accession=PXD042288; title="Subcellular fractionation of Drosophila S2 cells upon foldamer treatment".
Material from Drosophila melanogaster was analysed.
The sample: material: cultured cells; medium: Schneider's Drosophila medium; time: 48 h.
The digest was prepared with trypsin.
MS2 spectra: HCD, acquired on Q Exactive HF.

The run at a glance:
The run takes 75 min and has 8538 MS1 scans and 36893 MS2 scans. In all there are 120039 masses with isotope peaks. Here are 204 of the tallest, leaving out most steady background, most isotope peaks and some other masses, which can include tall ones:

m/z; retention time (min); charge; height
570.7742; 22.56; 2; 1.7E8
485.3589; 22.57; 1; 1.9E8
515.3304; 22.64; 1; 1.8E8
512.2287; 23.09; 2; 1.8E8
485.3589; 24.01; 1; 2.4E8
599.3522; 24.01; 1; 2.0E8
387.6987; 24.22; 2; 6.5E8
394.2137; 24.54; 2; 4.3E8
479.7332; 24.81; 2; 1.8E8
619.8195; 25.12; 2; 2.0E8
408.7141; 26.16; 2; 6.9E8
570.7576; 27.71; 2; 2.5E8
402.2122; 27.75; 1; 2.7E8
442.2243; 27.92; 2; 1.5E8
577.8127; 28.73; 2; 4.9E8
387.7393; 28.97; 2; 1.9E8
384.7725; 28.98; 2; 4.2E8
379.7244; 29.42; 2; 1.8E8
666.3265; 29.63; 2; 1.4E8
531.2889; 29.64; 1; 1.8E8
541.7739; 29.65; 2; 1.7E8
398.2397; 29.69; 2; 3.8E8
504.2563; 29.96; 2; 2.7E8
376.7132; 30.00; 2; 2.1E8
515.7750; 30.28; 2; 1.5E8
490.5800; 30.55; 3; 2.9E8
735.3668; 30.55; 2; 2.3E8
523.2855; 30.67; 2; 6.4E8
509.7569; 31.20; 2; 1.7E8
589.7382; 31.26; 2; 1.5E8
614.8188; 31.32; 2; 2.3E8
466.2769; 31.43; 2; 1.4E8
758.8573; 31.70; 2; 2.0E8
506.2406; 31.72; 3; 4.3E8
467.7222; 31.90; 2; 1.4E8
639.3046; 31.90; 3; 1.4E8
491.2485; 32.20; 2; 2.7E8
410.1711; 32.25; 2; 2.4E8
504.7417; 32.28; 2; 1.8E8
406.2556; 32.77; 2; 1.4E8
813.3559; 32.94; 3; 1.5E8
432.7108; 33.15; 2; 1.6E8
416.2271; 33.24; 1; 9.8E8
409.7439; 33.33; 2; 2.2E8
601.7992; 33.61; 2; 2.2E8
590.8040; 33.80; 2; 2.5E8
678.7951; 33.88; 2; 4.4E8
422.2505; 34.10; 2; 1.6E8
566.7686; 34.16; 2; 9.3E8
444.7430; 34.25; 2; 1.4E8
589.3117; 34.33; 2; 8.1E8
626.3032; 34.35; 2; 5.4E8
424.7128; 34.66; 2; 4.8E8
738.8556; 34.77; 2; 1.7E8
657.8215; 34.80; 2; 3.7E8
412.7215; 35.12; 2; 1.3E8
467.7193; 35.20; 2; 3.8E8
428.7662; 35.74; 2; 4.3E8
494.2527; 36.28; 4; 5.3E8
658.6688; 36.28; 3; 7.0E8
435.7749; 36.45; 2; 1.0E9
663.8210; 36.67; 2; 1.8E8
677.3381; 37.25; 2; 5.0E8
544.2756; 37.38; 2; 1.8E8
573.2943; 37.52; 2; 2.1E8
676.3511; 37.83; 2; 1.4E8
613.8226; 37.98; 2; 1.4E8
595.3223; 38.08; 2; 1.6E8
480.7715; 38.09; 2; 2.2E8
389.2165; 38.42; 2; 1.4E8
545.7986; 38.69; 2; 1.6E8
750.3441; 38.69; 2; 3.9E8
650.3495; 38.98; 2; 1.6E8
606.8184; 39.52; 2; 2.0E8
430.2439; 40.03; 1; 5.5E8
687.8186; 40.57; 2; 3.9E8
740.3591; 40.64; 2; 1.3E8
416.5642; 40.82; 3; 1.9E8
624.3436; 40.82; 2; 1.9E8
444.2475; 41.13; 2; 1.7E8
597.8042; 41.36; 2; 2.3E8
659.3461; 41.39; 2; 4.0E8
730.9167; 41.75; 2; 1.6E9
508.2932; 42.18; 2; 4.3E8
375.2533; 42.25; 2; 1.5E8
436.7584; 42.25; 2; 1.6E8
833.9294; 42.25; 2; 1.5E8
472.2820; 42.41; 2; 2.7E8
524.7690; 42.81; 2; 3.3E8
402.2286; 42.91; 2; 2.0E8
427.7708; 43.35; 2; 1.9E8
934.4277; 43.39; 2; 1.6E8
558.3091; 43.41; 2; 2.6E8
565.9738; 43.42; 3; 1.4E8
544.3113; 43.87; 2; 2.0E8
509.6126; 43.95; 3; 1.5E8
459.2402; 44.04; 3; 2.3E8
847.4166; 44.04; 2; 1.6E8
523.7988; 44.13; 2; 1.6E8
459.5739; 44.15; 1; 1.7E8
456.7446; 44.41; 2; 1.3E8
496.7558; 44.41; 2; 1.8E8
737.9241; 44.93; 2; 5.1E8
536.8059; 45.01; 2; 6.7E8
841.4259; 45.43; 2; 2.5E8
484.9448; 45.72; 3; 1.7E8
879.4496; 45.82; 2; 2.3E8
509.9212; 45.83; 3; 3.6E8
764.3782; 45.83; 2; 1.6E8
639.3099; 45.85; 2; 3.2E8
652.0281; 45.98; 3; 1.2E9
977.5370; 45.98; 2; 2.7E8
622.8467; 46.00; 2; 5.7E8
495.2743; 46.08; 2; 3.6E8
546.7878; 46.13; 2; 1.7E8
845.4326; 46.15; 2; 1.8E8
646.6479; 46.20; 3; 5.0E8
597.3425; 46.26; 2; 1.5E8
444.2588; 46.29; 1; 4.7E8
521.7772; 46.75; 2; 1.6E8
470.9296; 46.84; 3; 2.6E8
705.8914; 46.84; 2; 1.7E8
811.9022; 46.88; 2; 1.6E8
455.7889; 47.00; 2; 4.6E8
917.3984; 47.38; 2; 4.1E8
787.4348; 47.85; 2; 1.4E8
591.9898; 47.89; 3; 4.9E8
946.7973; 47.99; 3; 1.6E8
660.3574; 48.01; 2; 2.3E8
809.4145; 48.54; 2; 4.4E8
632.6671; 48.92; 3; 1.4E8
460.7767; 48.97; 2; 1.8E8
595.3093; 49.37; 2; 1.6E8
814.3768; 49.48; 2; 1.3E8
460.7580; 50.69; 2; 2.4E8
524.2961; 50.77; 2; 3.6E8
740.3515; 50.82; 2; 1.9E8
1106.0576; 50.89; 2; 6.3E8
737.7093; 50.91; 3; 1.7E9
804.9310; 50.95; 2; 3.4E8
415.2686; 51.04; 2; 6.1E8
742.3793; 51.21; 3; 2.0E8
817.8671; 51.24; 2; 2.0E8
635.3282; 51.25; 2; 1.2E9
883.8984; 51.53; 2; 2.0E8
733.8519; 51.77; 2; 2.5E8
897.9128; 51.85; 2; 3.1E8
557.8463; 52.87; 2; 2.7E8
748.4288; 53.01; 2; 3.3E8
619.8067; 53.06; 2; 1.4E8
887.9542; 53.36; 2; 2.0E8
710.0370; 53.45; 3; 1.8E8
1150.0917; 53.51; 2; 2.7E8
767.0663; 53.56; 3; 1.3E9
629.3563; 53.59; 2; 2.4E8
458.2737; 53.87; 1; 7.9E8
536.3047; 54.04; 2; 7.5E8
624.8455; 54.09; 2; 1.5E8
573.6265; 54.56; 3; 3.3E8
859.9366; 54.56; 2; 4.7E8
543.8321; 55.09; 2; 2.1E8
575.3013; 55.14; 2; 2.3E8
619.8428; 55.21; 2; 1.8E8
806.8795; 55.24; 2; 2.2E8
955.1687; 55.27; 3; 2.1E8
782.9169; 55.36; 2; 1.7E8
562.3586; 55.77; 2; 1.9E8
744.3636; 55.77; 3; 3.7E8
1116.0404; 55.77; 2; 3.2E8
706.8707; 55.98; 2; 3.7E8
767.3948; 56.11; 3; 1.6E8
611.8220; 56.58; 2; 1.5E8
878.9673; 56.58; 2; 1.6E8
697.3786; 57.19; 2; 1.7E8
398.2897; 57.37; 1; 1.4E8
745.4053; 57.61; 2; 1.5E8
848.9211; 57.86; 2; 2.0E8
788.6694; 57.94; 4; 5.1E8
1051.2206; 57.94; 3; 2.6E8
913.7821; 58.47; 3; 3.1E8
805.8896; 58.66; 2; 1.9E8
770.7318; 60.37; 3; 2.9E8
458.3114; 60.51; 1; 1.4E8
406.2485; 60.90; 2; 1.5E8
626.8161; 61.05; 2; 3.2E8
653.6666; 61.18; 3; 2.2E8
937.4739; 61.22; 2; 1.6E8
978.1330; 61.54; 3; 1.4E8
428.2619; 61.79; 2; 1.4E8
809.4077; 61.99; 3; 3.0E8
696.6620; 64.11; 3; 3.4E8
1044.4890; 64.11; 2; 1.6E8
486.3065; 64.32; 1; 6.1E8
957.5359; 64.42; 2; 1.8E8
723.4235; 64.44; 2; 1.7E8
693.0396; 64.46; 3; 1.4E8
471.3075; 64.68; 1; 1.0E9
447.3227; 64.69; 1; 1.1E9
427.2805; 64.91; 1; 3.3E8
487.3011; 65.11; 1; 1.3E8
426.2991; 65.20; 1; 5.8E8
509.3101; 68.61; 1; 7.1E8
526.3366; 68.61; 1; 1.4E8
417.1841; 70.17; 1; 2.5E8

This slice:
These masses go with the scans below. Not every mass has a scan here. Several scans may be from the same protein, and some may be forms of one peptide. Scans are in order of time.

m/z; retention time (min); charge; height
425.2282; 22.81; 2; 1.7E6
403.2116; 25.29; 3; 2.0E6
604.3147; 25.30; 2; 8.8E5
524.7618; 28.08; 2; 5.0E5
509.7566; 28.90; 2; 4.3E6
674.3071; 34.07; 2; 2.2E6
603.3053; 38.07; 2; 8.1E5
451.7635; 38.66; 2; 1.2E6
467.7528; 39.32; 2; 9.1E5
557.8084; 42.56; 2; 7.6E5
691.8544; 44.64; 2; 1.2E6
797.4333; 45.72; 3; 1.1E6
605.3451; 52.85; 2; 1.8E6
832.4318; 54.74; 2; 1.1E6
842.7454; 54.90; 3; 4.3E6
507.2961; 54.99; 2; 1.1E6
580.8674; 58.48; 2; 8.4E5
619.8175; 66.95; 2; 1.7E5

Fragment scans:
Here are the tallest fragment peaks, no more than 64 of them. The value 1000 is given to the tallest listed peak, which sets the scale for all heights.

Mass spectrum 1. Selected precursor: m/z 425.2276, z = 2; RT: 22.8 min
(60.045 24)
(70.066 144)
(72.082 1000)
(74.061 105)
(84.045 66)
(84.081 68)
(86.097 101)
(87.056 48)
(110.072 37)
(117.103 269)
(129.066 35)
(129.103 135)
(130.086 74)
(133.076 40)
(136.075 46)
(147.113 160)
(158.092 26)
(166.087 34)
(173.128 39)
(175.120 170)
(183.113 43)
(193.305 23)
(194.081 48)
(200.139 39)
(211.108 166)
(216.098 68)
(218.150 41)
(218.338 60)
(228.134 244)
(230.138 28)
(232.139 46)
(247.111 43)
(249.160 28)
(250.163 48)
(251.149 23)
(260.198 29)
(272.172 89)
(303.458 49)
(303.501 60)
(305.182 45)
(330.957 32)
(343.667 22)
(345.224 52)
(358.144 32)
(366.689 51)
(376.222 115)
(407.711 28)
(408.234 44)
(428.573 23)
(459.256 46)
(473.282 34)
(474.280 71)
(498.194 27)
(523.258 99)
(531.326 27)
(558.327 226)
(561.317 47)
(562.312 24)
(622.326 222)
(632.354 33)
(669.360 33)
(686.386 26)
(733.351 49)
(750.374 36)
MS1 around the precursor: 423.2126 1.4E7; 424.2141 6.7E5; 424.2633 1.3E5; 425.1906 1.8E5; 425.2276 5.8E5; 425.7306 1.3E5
Peak annotations: 147.11 y1, 218.15 y2, 305.18 y3, 376.22 y4, 523.26 y5, 622.33 y6, 750.37 y7, 228.13 b2, 129.10 y1-H2O, 130.09 y1-NH3, 459.26 y5-CH4SO, 558.33 y6-CH4SO, 686.39 y7-CH4SO, 733.35 y7-NH3, 366.69 y7-H2O++, 211.11 b2-NH3, 200.14 a2, 247.11 int(VM[Oxidation]), 60.05 imm. S, 72.08 imm. V, 84.05 imm. Q-NH3, 84.08 imm. K-NH3
Leading candidate: VQVM[Oxidation]ASAK
Reliability: firm

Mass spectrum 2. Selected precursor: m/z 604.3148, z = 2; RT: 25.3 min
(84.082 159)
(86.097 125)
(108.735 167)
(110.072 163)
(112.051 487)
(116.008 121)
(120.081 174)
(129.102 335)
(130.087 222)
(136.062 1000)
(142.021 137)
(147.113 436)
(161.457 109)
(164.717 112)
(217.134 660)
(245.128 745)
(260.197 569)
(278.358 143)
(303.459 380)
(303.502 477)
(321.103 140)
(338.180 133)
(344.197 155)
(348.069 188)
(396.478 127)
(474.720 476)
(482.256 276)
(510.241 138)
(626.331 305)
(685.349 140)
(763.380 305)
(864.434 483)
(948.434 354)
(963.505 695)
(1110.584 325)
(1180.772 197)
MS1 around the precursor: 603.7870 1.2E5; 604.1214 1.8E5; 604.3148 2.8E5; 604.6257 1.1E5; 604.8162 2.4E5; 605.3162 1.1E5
Peak annotations: 147.11 y1, 260.20 y2, 626.33 y5, 763.38 y6, 864.43 y7, 963.51 y8, 482.26 y8++, 1110.58 y9, 245.13 b2, 344.20 b3, 948.43 b8, 474.72 b8++, 129.10 y1-H2O, 130.09 y1-NH3, 217.13 a2, 338.18 int(VTH), 84.08 imm. K-NH3, 86.10 imm. L/I, 110.07 imm. H, 120.08 imm. F
Leading candidate: PFVTHHNDLK
Reliability: firm

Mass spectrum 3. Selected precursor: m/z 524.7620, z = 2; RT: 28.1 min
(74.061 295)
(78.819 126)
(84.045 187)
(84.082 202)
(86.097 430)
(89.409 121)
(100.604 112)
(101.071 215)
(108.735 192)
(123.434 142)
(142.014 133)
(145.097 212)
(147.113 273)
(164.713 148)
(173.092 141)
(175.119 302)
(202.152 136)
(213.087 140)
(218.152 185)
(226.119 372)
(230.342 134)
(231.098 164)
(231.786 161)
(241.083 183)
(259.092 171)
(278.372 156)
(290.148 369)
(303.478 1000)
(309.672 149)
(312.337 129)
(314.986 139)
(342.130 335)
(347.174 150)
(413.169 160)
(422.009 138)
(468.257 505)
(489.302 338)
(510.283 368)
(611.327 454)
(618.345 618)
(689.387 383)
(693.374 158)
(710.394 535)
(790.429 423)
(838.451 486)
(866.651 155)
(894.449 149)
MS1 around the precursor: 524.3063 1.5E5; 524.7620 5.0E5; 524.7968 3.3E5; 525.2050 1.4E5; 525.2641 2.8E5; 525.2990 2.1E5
Peak annotations: 147.11 y1, 218.15 y2, 489.30 y5, 618.35 y6, 689.39 y7, 790.43 y8, 259.09 b2, 241.08 b2-H2O, 342.13 b3-H2O, 413.17 b4-H2O, 231.10 a2, 74.06 imm. T, 84.05 imm. E-H2O, 84.08 imm. K-NH3, 86.10 imm. L/I
Leading candidate: EETAESALAK
Reliability: firm

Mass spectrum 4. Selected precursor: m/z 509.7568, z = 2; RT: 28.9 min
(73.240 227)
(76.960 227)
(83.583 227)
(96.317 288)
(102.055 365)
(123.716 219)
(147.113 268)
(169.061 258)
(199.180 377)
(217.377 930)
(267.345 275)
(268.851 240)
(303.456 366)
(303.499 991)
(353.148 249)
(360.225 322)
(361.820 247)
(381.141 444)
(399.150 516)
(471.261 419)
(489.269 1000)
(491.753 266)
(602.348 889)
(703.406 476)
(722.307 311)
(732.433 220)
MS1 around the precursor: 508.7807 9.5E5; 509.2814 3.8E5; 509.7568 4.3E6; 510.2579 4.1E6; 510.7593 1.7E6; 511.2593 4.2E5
Peak annotations: 147.11 y1, 360.23 y3, 489.27 y4, 602.35 y5, 703.41 y6, 471.26 y4-H2O, 169.06 b2-H2O, 399.15 b4-H2O, 102.06 a1
Leading candidate: EGETLENVK
Reliability: firm

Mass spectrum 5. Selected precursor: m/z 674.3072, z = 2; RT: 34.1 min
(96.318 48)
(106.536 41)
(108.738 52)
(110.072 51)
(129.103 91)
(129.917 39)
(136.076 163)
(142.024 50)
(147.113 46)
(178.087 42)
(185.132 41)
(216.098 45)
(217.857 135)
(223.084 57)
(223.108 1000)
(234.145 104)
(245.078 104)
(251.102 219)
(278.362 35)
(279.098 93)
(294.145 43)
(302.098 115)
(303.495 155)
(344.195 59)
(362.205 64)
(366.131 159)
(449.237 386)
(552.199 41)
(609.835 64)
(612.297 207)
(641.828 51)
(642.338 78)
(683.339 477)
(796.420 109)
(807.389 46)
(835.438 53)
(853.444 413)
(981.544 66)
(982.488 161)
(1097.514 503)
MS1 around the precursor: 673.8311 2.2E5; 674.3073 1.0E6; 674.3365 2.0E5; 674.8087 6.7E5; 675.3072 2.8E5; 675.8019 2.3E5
Peak annotations: 147.11 y1, 234.15 y2, 362.21 y3, 449.24 y4, 612.30 y5, 683.34 y6, 796.42 y7, 853.44 y8, 982.49 y9, 1097.51 y10, 251.10 b2, 366.13 b3, 552.20 b5, 129.10 y1-H2O, 344.20 y3-H2O, 835.44 y8-H2O, 223.11 a2, 216.10 int(SQ), 245.08 int(DE), 279.10 int(YD), 302.10 int(DEG), 136.08 imm. Y
Leading candidate: SYDEGLAYSQSK
Reliability: firm

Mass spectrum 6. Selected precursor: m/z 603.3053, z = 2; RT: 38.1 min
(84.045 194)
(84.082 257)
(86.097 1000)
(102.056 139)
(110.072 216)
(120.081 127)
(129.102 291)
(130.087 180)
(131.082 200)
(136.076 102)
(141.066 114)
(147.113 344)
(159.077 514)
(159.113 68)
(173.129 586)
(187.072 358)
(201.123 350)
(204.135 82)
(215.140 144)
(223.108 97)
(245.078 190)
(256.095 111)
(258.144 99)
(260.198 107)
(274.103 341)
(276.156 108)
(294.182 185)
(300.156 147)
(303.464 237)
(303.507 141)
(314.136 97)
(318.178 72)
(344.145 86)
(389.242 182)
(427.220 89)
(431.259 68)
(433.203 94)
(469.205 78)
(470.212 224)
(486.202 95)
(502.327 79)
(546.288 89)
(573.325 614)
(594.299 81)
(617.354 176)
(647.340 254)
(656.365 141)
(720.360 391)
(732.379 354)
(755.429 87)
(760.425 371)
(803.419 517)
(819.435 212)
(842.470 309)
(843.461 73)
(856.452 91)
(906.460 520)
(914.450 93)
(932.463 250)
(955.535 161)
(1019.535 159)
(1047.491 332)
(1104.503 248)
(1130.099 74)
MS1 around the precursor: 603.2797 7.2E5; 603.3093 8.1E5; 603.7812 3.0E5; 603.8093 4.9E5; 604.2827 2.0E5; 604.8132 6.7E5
Peak annotations: 147.11 y1, 260.20 y2, 389.24 y3, 573.33 y5, 720.36 y6, 819.44 y7, 906.46 y8, 1019.54 y9, 187.07 b2, 300.16 b3, 129.10 y1-H2O, 130.09 y1-NH3, 656.37 y6-CH4SO, 755.43 y7-CH4SO, 159.08 a2, 594.30 prec-H2O++, 314.14 int(PSE), 427.22 int(PSEI), 84.05 imm. E-H2O, 84.08 imm. K-NH3, 86.10 imm. L/I, 102.06 imm. E
Leading candidate: GELSVM[Oxidation]PSEIK
Reliability: firm
Likely also present: TGDEADDLLEK, 2+, precursor 603.28. Ions: 274.10 b3, 276.16 y2, 502.33 y4, 617.35 y5, 732.38 y6, 803.42 y7, 932.46 y8, 1047.49 y9, 1104.50 y10

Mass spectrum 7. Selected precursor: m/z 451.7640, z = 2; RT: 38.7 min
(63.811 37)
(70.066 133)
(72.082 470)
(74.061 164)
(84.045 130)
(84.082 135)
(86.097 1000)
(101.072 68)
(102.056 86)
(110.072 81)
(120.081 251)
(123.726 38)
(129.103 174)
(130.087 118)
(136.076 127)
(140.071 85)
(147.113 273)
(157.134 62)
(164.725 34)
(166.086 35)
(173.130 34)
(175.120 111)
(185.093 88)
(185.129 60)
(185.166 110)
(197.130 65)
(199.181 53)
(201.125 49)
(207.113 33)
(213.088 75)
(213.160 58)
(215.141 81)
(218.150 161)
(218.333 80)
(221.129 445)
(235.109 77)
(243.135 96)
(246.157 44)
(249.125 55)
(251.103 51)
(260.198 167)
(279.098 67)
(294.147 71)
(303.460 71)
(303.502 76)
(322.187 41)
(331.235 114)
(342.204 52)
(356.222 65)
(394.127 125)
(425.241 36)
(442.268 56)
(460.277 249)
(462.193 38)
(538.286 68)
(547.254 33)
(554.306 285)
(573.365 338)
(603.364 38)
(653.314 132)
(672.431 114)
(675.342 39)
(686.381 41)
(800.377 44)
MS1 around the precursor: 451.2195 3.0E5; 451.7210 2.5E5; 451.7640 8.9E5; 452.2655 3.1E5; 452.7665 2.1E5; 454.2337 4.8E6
Peak annotations: 147.11 y1, 218.15 y2, 331.24 y3, 460.28 y4, 573.37 y5, 672.43 y6, 129.10 y1-H2O, 130.09 y1-NH3, 201.13 y2-NH3, 442.27 y4-H2O, 213.09 b2-H2O, 425.24 b4-H2O, 102.06 a1, 157.13 int(IA-CO), 185.13 int(IA), 185.17 int(VL-CO), 213.16 int(VL), 215.14 int(LE-CO), 243.14 int(LE), 342.20 int(VLE), 356.22 int(LEI), 72.08 imm. V, 74.06 imm. T, 84.05 imm. E-H2O, 84.08 imm. K-NH3, 86.10 imm. L/I
Leading candidate: ETVLEIAK
Reliability: good

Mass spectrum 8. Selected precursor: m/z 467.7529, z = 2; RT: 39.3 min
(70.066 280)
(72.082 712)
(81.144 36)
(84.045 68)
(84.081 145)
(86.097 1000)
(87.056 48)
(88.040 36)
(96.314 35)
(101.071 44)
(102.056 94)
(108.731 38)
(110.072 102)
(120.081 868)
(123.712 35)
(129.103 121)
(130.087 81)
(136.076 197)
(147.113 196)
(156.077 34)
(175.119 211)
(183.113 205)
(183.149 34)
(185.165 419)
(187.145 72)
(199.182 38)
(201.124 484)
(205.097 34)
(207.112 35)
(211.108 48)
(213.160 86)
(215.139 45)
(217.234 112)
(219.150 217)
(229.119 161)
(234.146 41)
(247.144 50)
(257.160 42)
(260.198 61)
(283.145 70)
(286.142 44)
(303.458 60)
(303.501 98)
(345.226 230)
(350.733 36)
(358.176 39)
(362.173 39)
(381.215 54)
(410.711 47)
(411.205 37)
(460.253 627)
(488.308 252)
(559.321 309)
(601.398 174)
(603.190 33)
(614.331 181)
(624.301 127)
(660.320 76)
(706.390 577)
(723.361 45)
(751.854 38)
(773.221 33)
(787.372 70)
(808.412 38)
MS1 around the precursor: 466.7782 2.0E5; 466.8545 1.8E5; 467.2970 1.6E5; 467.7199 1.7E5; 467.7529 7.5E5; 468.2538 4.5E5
Peak annotations: 175.12 y1, 345.23 y3, 460.25 y4, 559.32 y5, 706.39 y6, 229.12 b2, 257.16 y2-NH3, 211.11 b2-H2O, 358.18 b3-H2O, 102.06 a1, 201.12 a2, 219.15 int(VF-CO), 247.14 int(VF), 286.14 int(VDA), 362.17 int(FVD), 72.08 imm. V, 84.05 imm. E-H2O, 88.04 imm. D, 120.08 imm. F
Leading candidate: EVFVDAVR
Reliability: firm

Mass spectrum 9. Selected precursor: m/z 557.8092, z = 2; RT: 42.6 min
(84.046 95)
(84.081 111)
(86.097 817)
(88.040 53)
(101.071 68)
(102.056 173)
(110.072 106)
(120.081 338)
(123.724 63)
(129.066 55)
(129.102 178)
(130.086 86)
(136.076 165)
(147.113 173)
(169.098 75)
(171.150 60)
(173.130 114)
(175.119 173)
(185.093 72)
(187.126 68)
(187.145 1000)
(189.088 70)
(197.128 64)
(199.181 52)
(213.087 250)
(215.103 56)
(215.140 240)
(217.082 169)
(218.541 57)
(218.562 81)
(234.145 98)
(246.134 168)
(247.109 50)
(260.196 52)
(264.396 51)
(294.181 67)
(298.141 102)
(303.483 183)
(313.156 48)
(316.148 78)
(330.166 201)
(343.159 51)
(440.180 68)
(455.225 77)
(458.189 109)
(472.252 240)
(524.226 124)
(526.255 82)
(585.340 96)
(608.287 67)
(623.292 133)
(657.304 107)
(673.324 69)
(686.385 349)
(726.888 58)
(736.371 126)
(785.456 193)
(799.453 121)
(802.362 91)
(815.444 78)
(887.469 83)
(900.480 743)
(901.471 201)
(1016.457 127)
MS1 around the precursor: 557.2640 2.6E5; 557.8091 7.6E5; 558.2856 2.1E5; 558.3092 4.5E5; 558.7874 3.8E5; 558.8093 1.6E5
Peak annotations: 175.12 y1, 472.25 y4, 585.34 y5, 686.39 y6, 785.46 y7, 900.48 y8, 215.14 b2, 330.17 b3, 455.23 y4-NH3, 197.13 b2-H2O, 187.15 a2, 169.10 int(PA), 215.10 int(DV), 298.14 int(PAE), 84.05 imm. E-H2O, 86.10 imm. L/I, 88.04 imm. D, 102.06 imm. E
Leading candidate: TIDVTIPAER
Reliability: firm

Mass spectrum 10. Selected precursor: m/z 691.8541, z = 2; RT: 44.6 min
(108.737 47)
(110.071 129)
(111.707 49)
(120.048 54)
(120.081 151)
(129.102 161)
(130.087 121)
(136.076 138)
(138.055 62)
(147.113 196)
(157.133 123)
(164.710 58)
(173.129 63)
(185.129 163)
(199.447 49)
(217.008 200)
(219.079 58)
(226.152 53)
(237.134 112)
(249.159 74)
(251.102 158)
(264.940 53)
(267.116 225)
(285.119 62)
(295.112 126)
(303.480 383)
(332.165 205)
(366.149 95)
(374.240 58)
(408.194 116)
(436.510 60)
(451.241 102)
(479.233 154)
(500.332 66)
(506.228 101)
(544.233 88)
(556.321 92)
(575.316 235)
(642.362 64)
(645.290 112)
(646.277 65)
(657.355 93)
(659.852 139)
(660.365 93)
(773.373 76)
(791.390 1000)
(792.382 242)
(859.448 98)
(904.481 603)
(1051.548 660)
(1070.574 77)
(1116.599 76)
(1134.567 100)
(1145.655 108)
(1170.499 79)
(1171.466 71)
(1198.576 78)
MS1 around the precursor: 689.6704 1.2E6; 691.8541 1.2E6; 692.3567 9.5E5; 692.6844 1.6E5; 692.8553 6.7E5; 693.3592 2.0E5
Peak annotations: 147.11 y1, 374.24 y3, 575.32 y5, 791.39 y7, 904.48 y8, 1051.55 y9, 1198.58 y10, 185.13 b2, 332.17 b3, 479.23 b4, 129.10 y1-H2O, 130.09 y1-NH3, 773.37 y7-H2O, 157.13 a2, 451.24 a4, 659.85 prec-CH4SO++, 219.08 int(AM[Oxidation]), 267.12 int(M[Oxidation]F-CO), 295.11 int(M[Oxidation]F), 366.15 int(AM[Oxidation]F), 408.19 int(M[Oxidation]FL), 120.08 imm. F
Leading candidate: LAM[Oxidation]FLTDSNNIK
Reliability: firm

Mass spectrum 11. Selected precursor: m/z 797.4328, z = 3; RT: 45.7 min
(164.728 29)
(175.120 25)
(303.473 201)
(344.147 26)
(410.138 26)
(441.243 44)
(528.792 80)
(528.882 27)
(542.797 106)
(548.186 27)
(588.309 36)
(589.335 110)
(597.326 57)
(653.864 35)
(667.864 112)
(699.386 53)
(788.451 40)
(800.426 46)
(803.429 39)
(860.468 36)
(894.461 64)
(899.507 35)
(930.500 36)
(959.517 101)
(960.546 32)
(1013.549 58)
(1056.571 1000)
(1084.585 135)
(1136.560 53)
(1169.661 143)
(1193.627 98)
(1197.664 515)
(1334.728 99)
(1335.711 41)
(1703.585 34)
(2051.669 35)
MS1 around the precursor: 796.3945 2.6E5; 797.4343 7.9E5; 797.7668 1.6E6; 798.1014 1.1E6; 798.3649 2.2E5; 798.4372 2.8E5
Peak annotations: 175.12 y1, 589.34 y5, 803.43 y7, 959.52 y9, 1056.57 y10, 528.79 y10++, 1193.63 y11, 597.33 y11++, 653.86 y12++, 699.39 b7, 800.43 b8, 899.51 b9, 1013.55 b10, 1084.59 b11, 542.80 b11++, 1197.66 b12, 1334.73 b13, 667.86 b13++, 588.31 y11-H2O++, 441.24 b9-H2O++
Leading candidate: RLEGSGVTVNALHPGVVDTELAR
Reliability: firm

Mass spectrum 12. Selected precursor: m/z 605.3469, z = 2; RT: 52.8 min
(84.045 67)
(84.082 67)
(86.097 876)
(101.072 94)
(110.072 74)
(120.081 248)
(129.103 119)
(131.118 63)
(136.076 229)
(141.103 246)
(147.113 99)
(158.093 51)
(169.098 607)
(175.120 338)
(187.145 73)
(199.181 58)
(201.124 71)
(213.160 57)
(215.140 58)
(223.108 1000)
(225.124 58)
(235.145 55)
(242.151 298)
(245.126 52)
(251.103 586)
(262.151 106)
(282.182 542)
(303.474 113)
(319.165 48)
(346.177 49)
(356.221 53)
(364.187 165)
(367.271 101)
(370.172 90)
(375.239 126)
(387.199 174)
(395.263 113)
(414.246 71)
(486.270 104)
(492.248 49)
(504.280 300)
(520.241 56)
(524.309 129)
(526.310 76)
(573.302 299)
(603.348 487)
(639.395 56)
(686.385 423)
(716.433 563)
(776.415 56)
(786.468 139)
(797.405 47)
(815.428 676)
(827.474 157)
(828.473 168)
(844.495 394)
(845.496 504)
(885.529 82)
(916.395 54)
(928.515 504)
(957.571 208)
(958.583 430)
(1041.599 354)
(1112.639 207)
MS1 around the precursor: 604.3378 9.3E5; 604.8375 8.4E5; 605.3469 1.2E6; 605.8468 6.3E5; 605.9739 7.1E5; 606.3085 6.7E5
Peak annotations: 175.12 y1, 387.20 y3, 486.27 y4, 573.30 y5, 686.39 y6, 815.43 y7, 928.52 y8, 1041.60 y9, 1112.64 y10, 169.10 b2, 282.18 b3, 395.26 b4, 524.31 b5, 158.09 y1-NH3, 370.17 y3-NH3, 141.10 a2, 367.27 a4, 201.12 int(LS), 356.22 int(LLE), 84.05 imm. E-H2O, 86.10 imm. L/I
Leading candidate: PALLELSVPDR
Reliability: firm

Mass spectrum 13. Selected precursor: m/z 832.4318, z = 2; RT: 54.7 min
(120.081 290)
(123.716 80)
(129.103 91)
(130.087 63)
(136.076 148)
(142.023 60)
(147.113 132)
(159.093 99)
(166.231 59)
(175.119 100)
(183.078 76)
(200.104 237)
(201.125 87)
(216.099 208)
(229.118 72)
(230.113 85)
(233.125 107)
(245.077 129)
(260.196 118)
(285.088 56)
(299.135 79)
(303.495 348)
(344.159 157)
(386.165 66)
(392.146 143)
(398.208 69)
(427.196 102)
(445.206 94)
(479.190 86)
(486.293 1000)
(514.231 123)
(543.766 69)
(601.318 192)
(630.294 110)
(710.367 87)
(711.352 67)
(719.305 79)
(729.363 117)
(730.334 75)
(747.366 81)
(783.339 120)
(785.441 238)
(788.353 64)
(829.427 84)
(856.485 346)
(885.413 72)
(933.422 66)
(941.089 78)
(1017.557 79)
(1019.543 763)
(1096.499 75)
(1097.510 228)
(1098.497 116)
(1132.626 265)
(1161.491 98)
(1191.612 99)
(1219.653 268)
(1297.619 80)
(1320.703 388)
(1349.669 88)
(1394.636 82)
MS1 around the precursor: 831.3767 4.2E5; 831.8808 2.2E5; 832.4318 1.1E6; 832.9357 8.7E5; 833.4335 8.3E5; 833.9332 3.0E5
Peak annotations: 147.11 y1, 260.20 y2, 486.29 y4, 601.32 y5, 785.44 y7, 856.49 y8, 1019.54 y9, 1132.63 y10, 1219.65 y11, 1320.70 y12, 216.10 b3, 344.16 b4, 445.21 b5, 129.10 y1-H2O, 130.09 y1-NH3, 427.20 b5-H2O, 514.23 b6-H2O, 933.42 b10-NH3, 200.10 int(AQ), 201.13 int(SI), 229.12 int(LD), 230.11 int(QT), 136.08 imm. Y
Leading candidate: SGAQTSIYAALDPELK
Reliability: firm

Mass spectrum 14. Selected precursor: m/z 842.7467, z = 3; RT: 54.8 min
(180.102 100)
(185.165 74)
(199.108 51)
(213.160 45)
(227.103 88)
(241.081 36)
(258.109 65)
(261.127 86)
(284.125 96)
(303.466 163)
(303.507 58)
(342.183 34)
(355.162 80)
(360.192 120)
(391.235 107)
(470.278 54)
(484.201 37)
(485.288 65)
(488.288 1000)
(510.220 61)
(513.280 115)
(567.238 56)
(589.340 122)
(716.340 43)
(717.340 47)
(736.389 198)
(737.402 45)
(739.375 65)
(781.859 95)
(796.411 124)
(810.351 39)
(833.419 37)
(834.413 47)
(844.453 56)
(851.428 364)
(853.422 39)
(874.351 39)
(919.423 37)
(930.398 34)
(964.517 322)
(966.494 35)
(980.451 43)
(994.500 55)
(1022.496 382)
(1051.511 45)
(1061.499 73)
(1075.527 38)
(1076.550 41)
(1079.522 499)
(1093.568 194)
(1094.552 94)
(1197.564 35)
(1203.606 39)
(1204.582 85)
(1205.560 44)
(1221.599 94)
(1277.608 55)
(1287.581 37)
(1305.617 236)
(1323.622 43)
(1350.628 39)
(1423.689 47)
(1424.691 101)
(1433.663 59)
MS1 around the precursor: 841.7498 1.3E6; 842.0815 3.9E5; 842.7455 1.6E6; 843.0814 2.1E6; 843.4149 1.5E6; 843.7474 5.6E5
Peak annotations: 391.24 y3, 488.29 y4, 589.34 y5, 736.39 y6, 851.43 y7, 964.52 y8, 1093.57 y9, 1221.60 y10, 213.16 b2, 513.28 b4, 739.38 b6, 796.41 b7, 1022.50 b9, 1079.52 b10, 1305.62 b12, 1433.66 b13, 717.34 b13++, 781.86 b14++, 470.28 y4-H2O, 360.19 y6-NH3++, 833.42 y7-H2O, 834.41 y7-NH3, 1075.53 y9-H2O, 1076.55 y9-NH3, 1203.61 y10-H2O, 1204.58 y10-NH3, 1205.56 y21-NH3++, 1061.50 b10-H2O, 1287.58 b12-H2O, 185.17 a2, 485.29 a4, 994.50 a9, 199.11 int(TP), 227.10 int(PE), 258.11 int(EQ), 284.13 int(PEG), 342.18 int(PPF), 355.16 int(PEQ), 484.20 int(PEQE), 510.22 int(PEGPE), 567.24 int(PEGPEG)
Leading candidate: VIYHPEGPEGPEQELDFTPPFK
Reliability: firm

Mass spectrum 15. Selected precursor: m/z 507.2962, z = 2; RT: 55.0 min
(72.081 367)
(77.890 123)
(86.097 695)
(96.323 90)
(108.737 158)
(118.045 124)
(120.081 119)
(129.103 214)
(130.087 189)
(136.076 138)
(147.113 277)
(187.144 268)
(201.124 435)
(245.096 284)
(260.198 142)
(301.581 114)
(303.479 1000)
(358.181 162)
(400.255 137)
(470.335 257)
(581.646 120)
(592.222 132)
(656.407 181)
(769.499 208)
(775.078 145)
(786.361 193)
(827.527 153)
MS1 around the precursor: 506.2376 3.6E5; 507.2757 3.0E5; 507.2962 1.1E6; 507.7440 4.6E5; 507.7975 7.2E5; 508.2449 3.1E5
Peak annotations: 147.11 y1, 260.20 y2, 470.34 y4, 769.50 y6, 245.10 b2, 358.18 b3, 129.10 y1-H2O, 130.09 y1-NH3, 86.10 imm. L/I
Leading candidate: PM[Oxidation]IWPLLK
Reliability: good

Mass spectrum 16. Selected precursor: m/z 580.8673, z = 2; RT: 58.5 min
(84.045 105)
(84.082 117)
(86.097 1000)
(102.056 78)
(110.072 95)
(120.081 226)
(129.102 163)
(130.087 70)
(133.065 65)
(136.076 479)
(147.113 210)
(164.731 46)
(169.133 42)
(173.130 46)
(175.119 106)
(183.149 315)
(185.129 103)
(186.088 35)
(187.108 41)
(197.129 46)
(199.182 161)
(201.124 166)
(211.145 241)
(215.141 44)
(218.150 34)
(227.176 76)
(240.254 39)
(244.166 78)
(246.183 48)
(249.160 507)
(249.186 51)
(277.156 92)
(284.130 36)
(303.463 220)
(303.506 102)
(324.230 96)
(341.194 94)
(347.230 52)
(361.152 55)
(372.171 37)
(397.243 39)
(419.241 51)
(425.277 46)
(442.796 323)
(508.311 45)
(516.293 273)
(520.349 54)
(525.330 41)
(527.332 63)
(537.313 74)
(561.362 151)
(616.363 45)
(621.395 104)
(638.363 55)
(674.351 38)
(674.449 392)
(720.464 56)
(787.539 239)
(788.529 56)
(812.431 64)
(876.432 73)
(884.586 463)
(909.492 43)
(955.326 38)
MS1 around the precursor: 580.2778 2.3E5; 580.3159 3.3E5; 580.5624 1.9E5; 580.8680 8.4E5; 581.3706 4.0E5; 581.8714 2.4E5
Peak annotations: 147.11 y1, 246.18 y2, 347.23 y3, 561.36 y5, 674.45 y6, 787.54 y7, 884.59 y8, 442.80 y8++, 277.16 b2, 129.10 y1-H2O, 130.09 y1-NH3, 249.16 a2, 173.13 int(TV-CO), 183.15 int(IP-CO), 197.13 int(IT-H2O), 199.18 int(LI-CO), 201.12 int(TV), 211.15 int(IP), 215.14 int(IT), 227.18 int(LI), 324.23 int(IPL), 425.28 int(PLIT), 84.08 imm. K-NH3, 86.10 imm. L/I, 136.08 imm. Y
Leading candidate: YIPLITLTVK
Reliability: firm

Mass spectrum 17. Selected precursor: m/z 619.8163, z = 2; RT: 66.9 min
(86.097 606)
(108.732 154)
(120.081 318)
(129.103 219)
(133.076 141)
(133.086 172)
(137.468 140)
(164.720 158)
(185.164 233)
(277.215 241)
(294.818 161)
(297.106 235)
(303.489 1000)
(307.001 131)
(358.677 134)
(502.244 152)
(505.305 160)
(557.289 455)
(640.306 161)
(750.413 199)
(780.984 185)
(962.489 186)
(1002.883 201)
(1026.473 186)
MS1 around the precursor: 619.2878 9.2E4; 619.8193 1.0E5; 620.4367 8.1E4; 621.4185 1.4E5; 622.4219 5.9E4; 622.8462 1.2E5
Peak annotations: none made
Leading candidate: no confident match

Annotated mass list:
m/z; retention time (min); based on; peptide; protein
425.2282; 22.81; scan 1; VQVM[Oxidation]ASAK; Aats-lys-RC
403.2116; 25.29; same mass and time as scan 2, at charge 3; PFVTHHNDLK; Aats-lys-RC
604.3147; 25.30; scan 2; PFVTHHNDLK; Aats-lys-RC
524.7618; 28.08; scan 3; EETAESALAK; ast
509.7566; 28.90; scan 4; EGETLENVK; Aats-lys-RC
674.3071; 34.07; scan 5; SYDEGLAYSQSK; NADP-retinol dehydrogenase (C1C590)
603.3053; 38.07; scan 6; GELSVM[Oxidation]PSEIK; Aats-lys-RC
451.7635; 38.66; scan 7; ETVLEIAK; a variant or close relative of NADP-retinol dehydrogenase (C1C590)
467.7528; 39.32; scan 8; EVFVDAVR; ast
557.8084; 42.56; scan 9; TIDVTIPAER; ast
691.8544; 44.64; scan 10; LAM[Oxidation]FLTDSNNIK; Aats-lys-RC
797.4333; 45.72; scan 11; RLEGSGVTVNALHPGVVDTELAR; NADP-retinol dehydrogenase (C1C590)
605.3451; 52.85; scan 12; PALLELSVPDR; ast
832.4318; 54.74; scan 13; SGAQTSIYAALDPELK; NADP-retinol dehydrogenase (C1C590)
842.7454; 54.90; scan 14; VIYHPEGPEGPEQELDFTPPFK; Aats-lys-RC
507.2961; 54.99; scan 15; PM[Oxidation]IWPLLK; NADP-retinol dehydrogenase (C1C590)
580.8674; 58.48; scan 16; YIPLITLTVK; ast
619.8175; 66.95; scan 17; unknown; -

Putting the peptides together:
- Scans 1, 2, 4, 6, 10 and 14: 6 peptides of Lysine--tRNA ligase (Aats-lys-RC, G7H7Z0). These scans cover residues 133-141, 170-177, 210-220, 298-307, 387-408 and 570-581 of its 607 residues.
- Scans 3, 8, 9, 12 and 16: 5 peptides of Protein asteroid (ast, Q9VPW1). These scans cover residues 120-127, 169-178, 309-318, 615-624 and 658-668 of its 854 residues.
- Scans 5, 7, 11, 13 and 15: 5 peptides of NADP-retinol dehydrogenase (CG2064-RA, C1C590) or of its close relatives.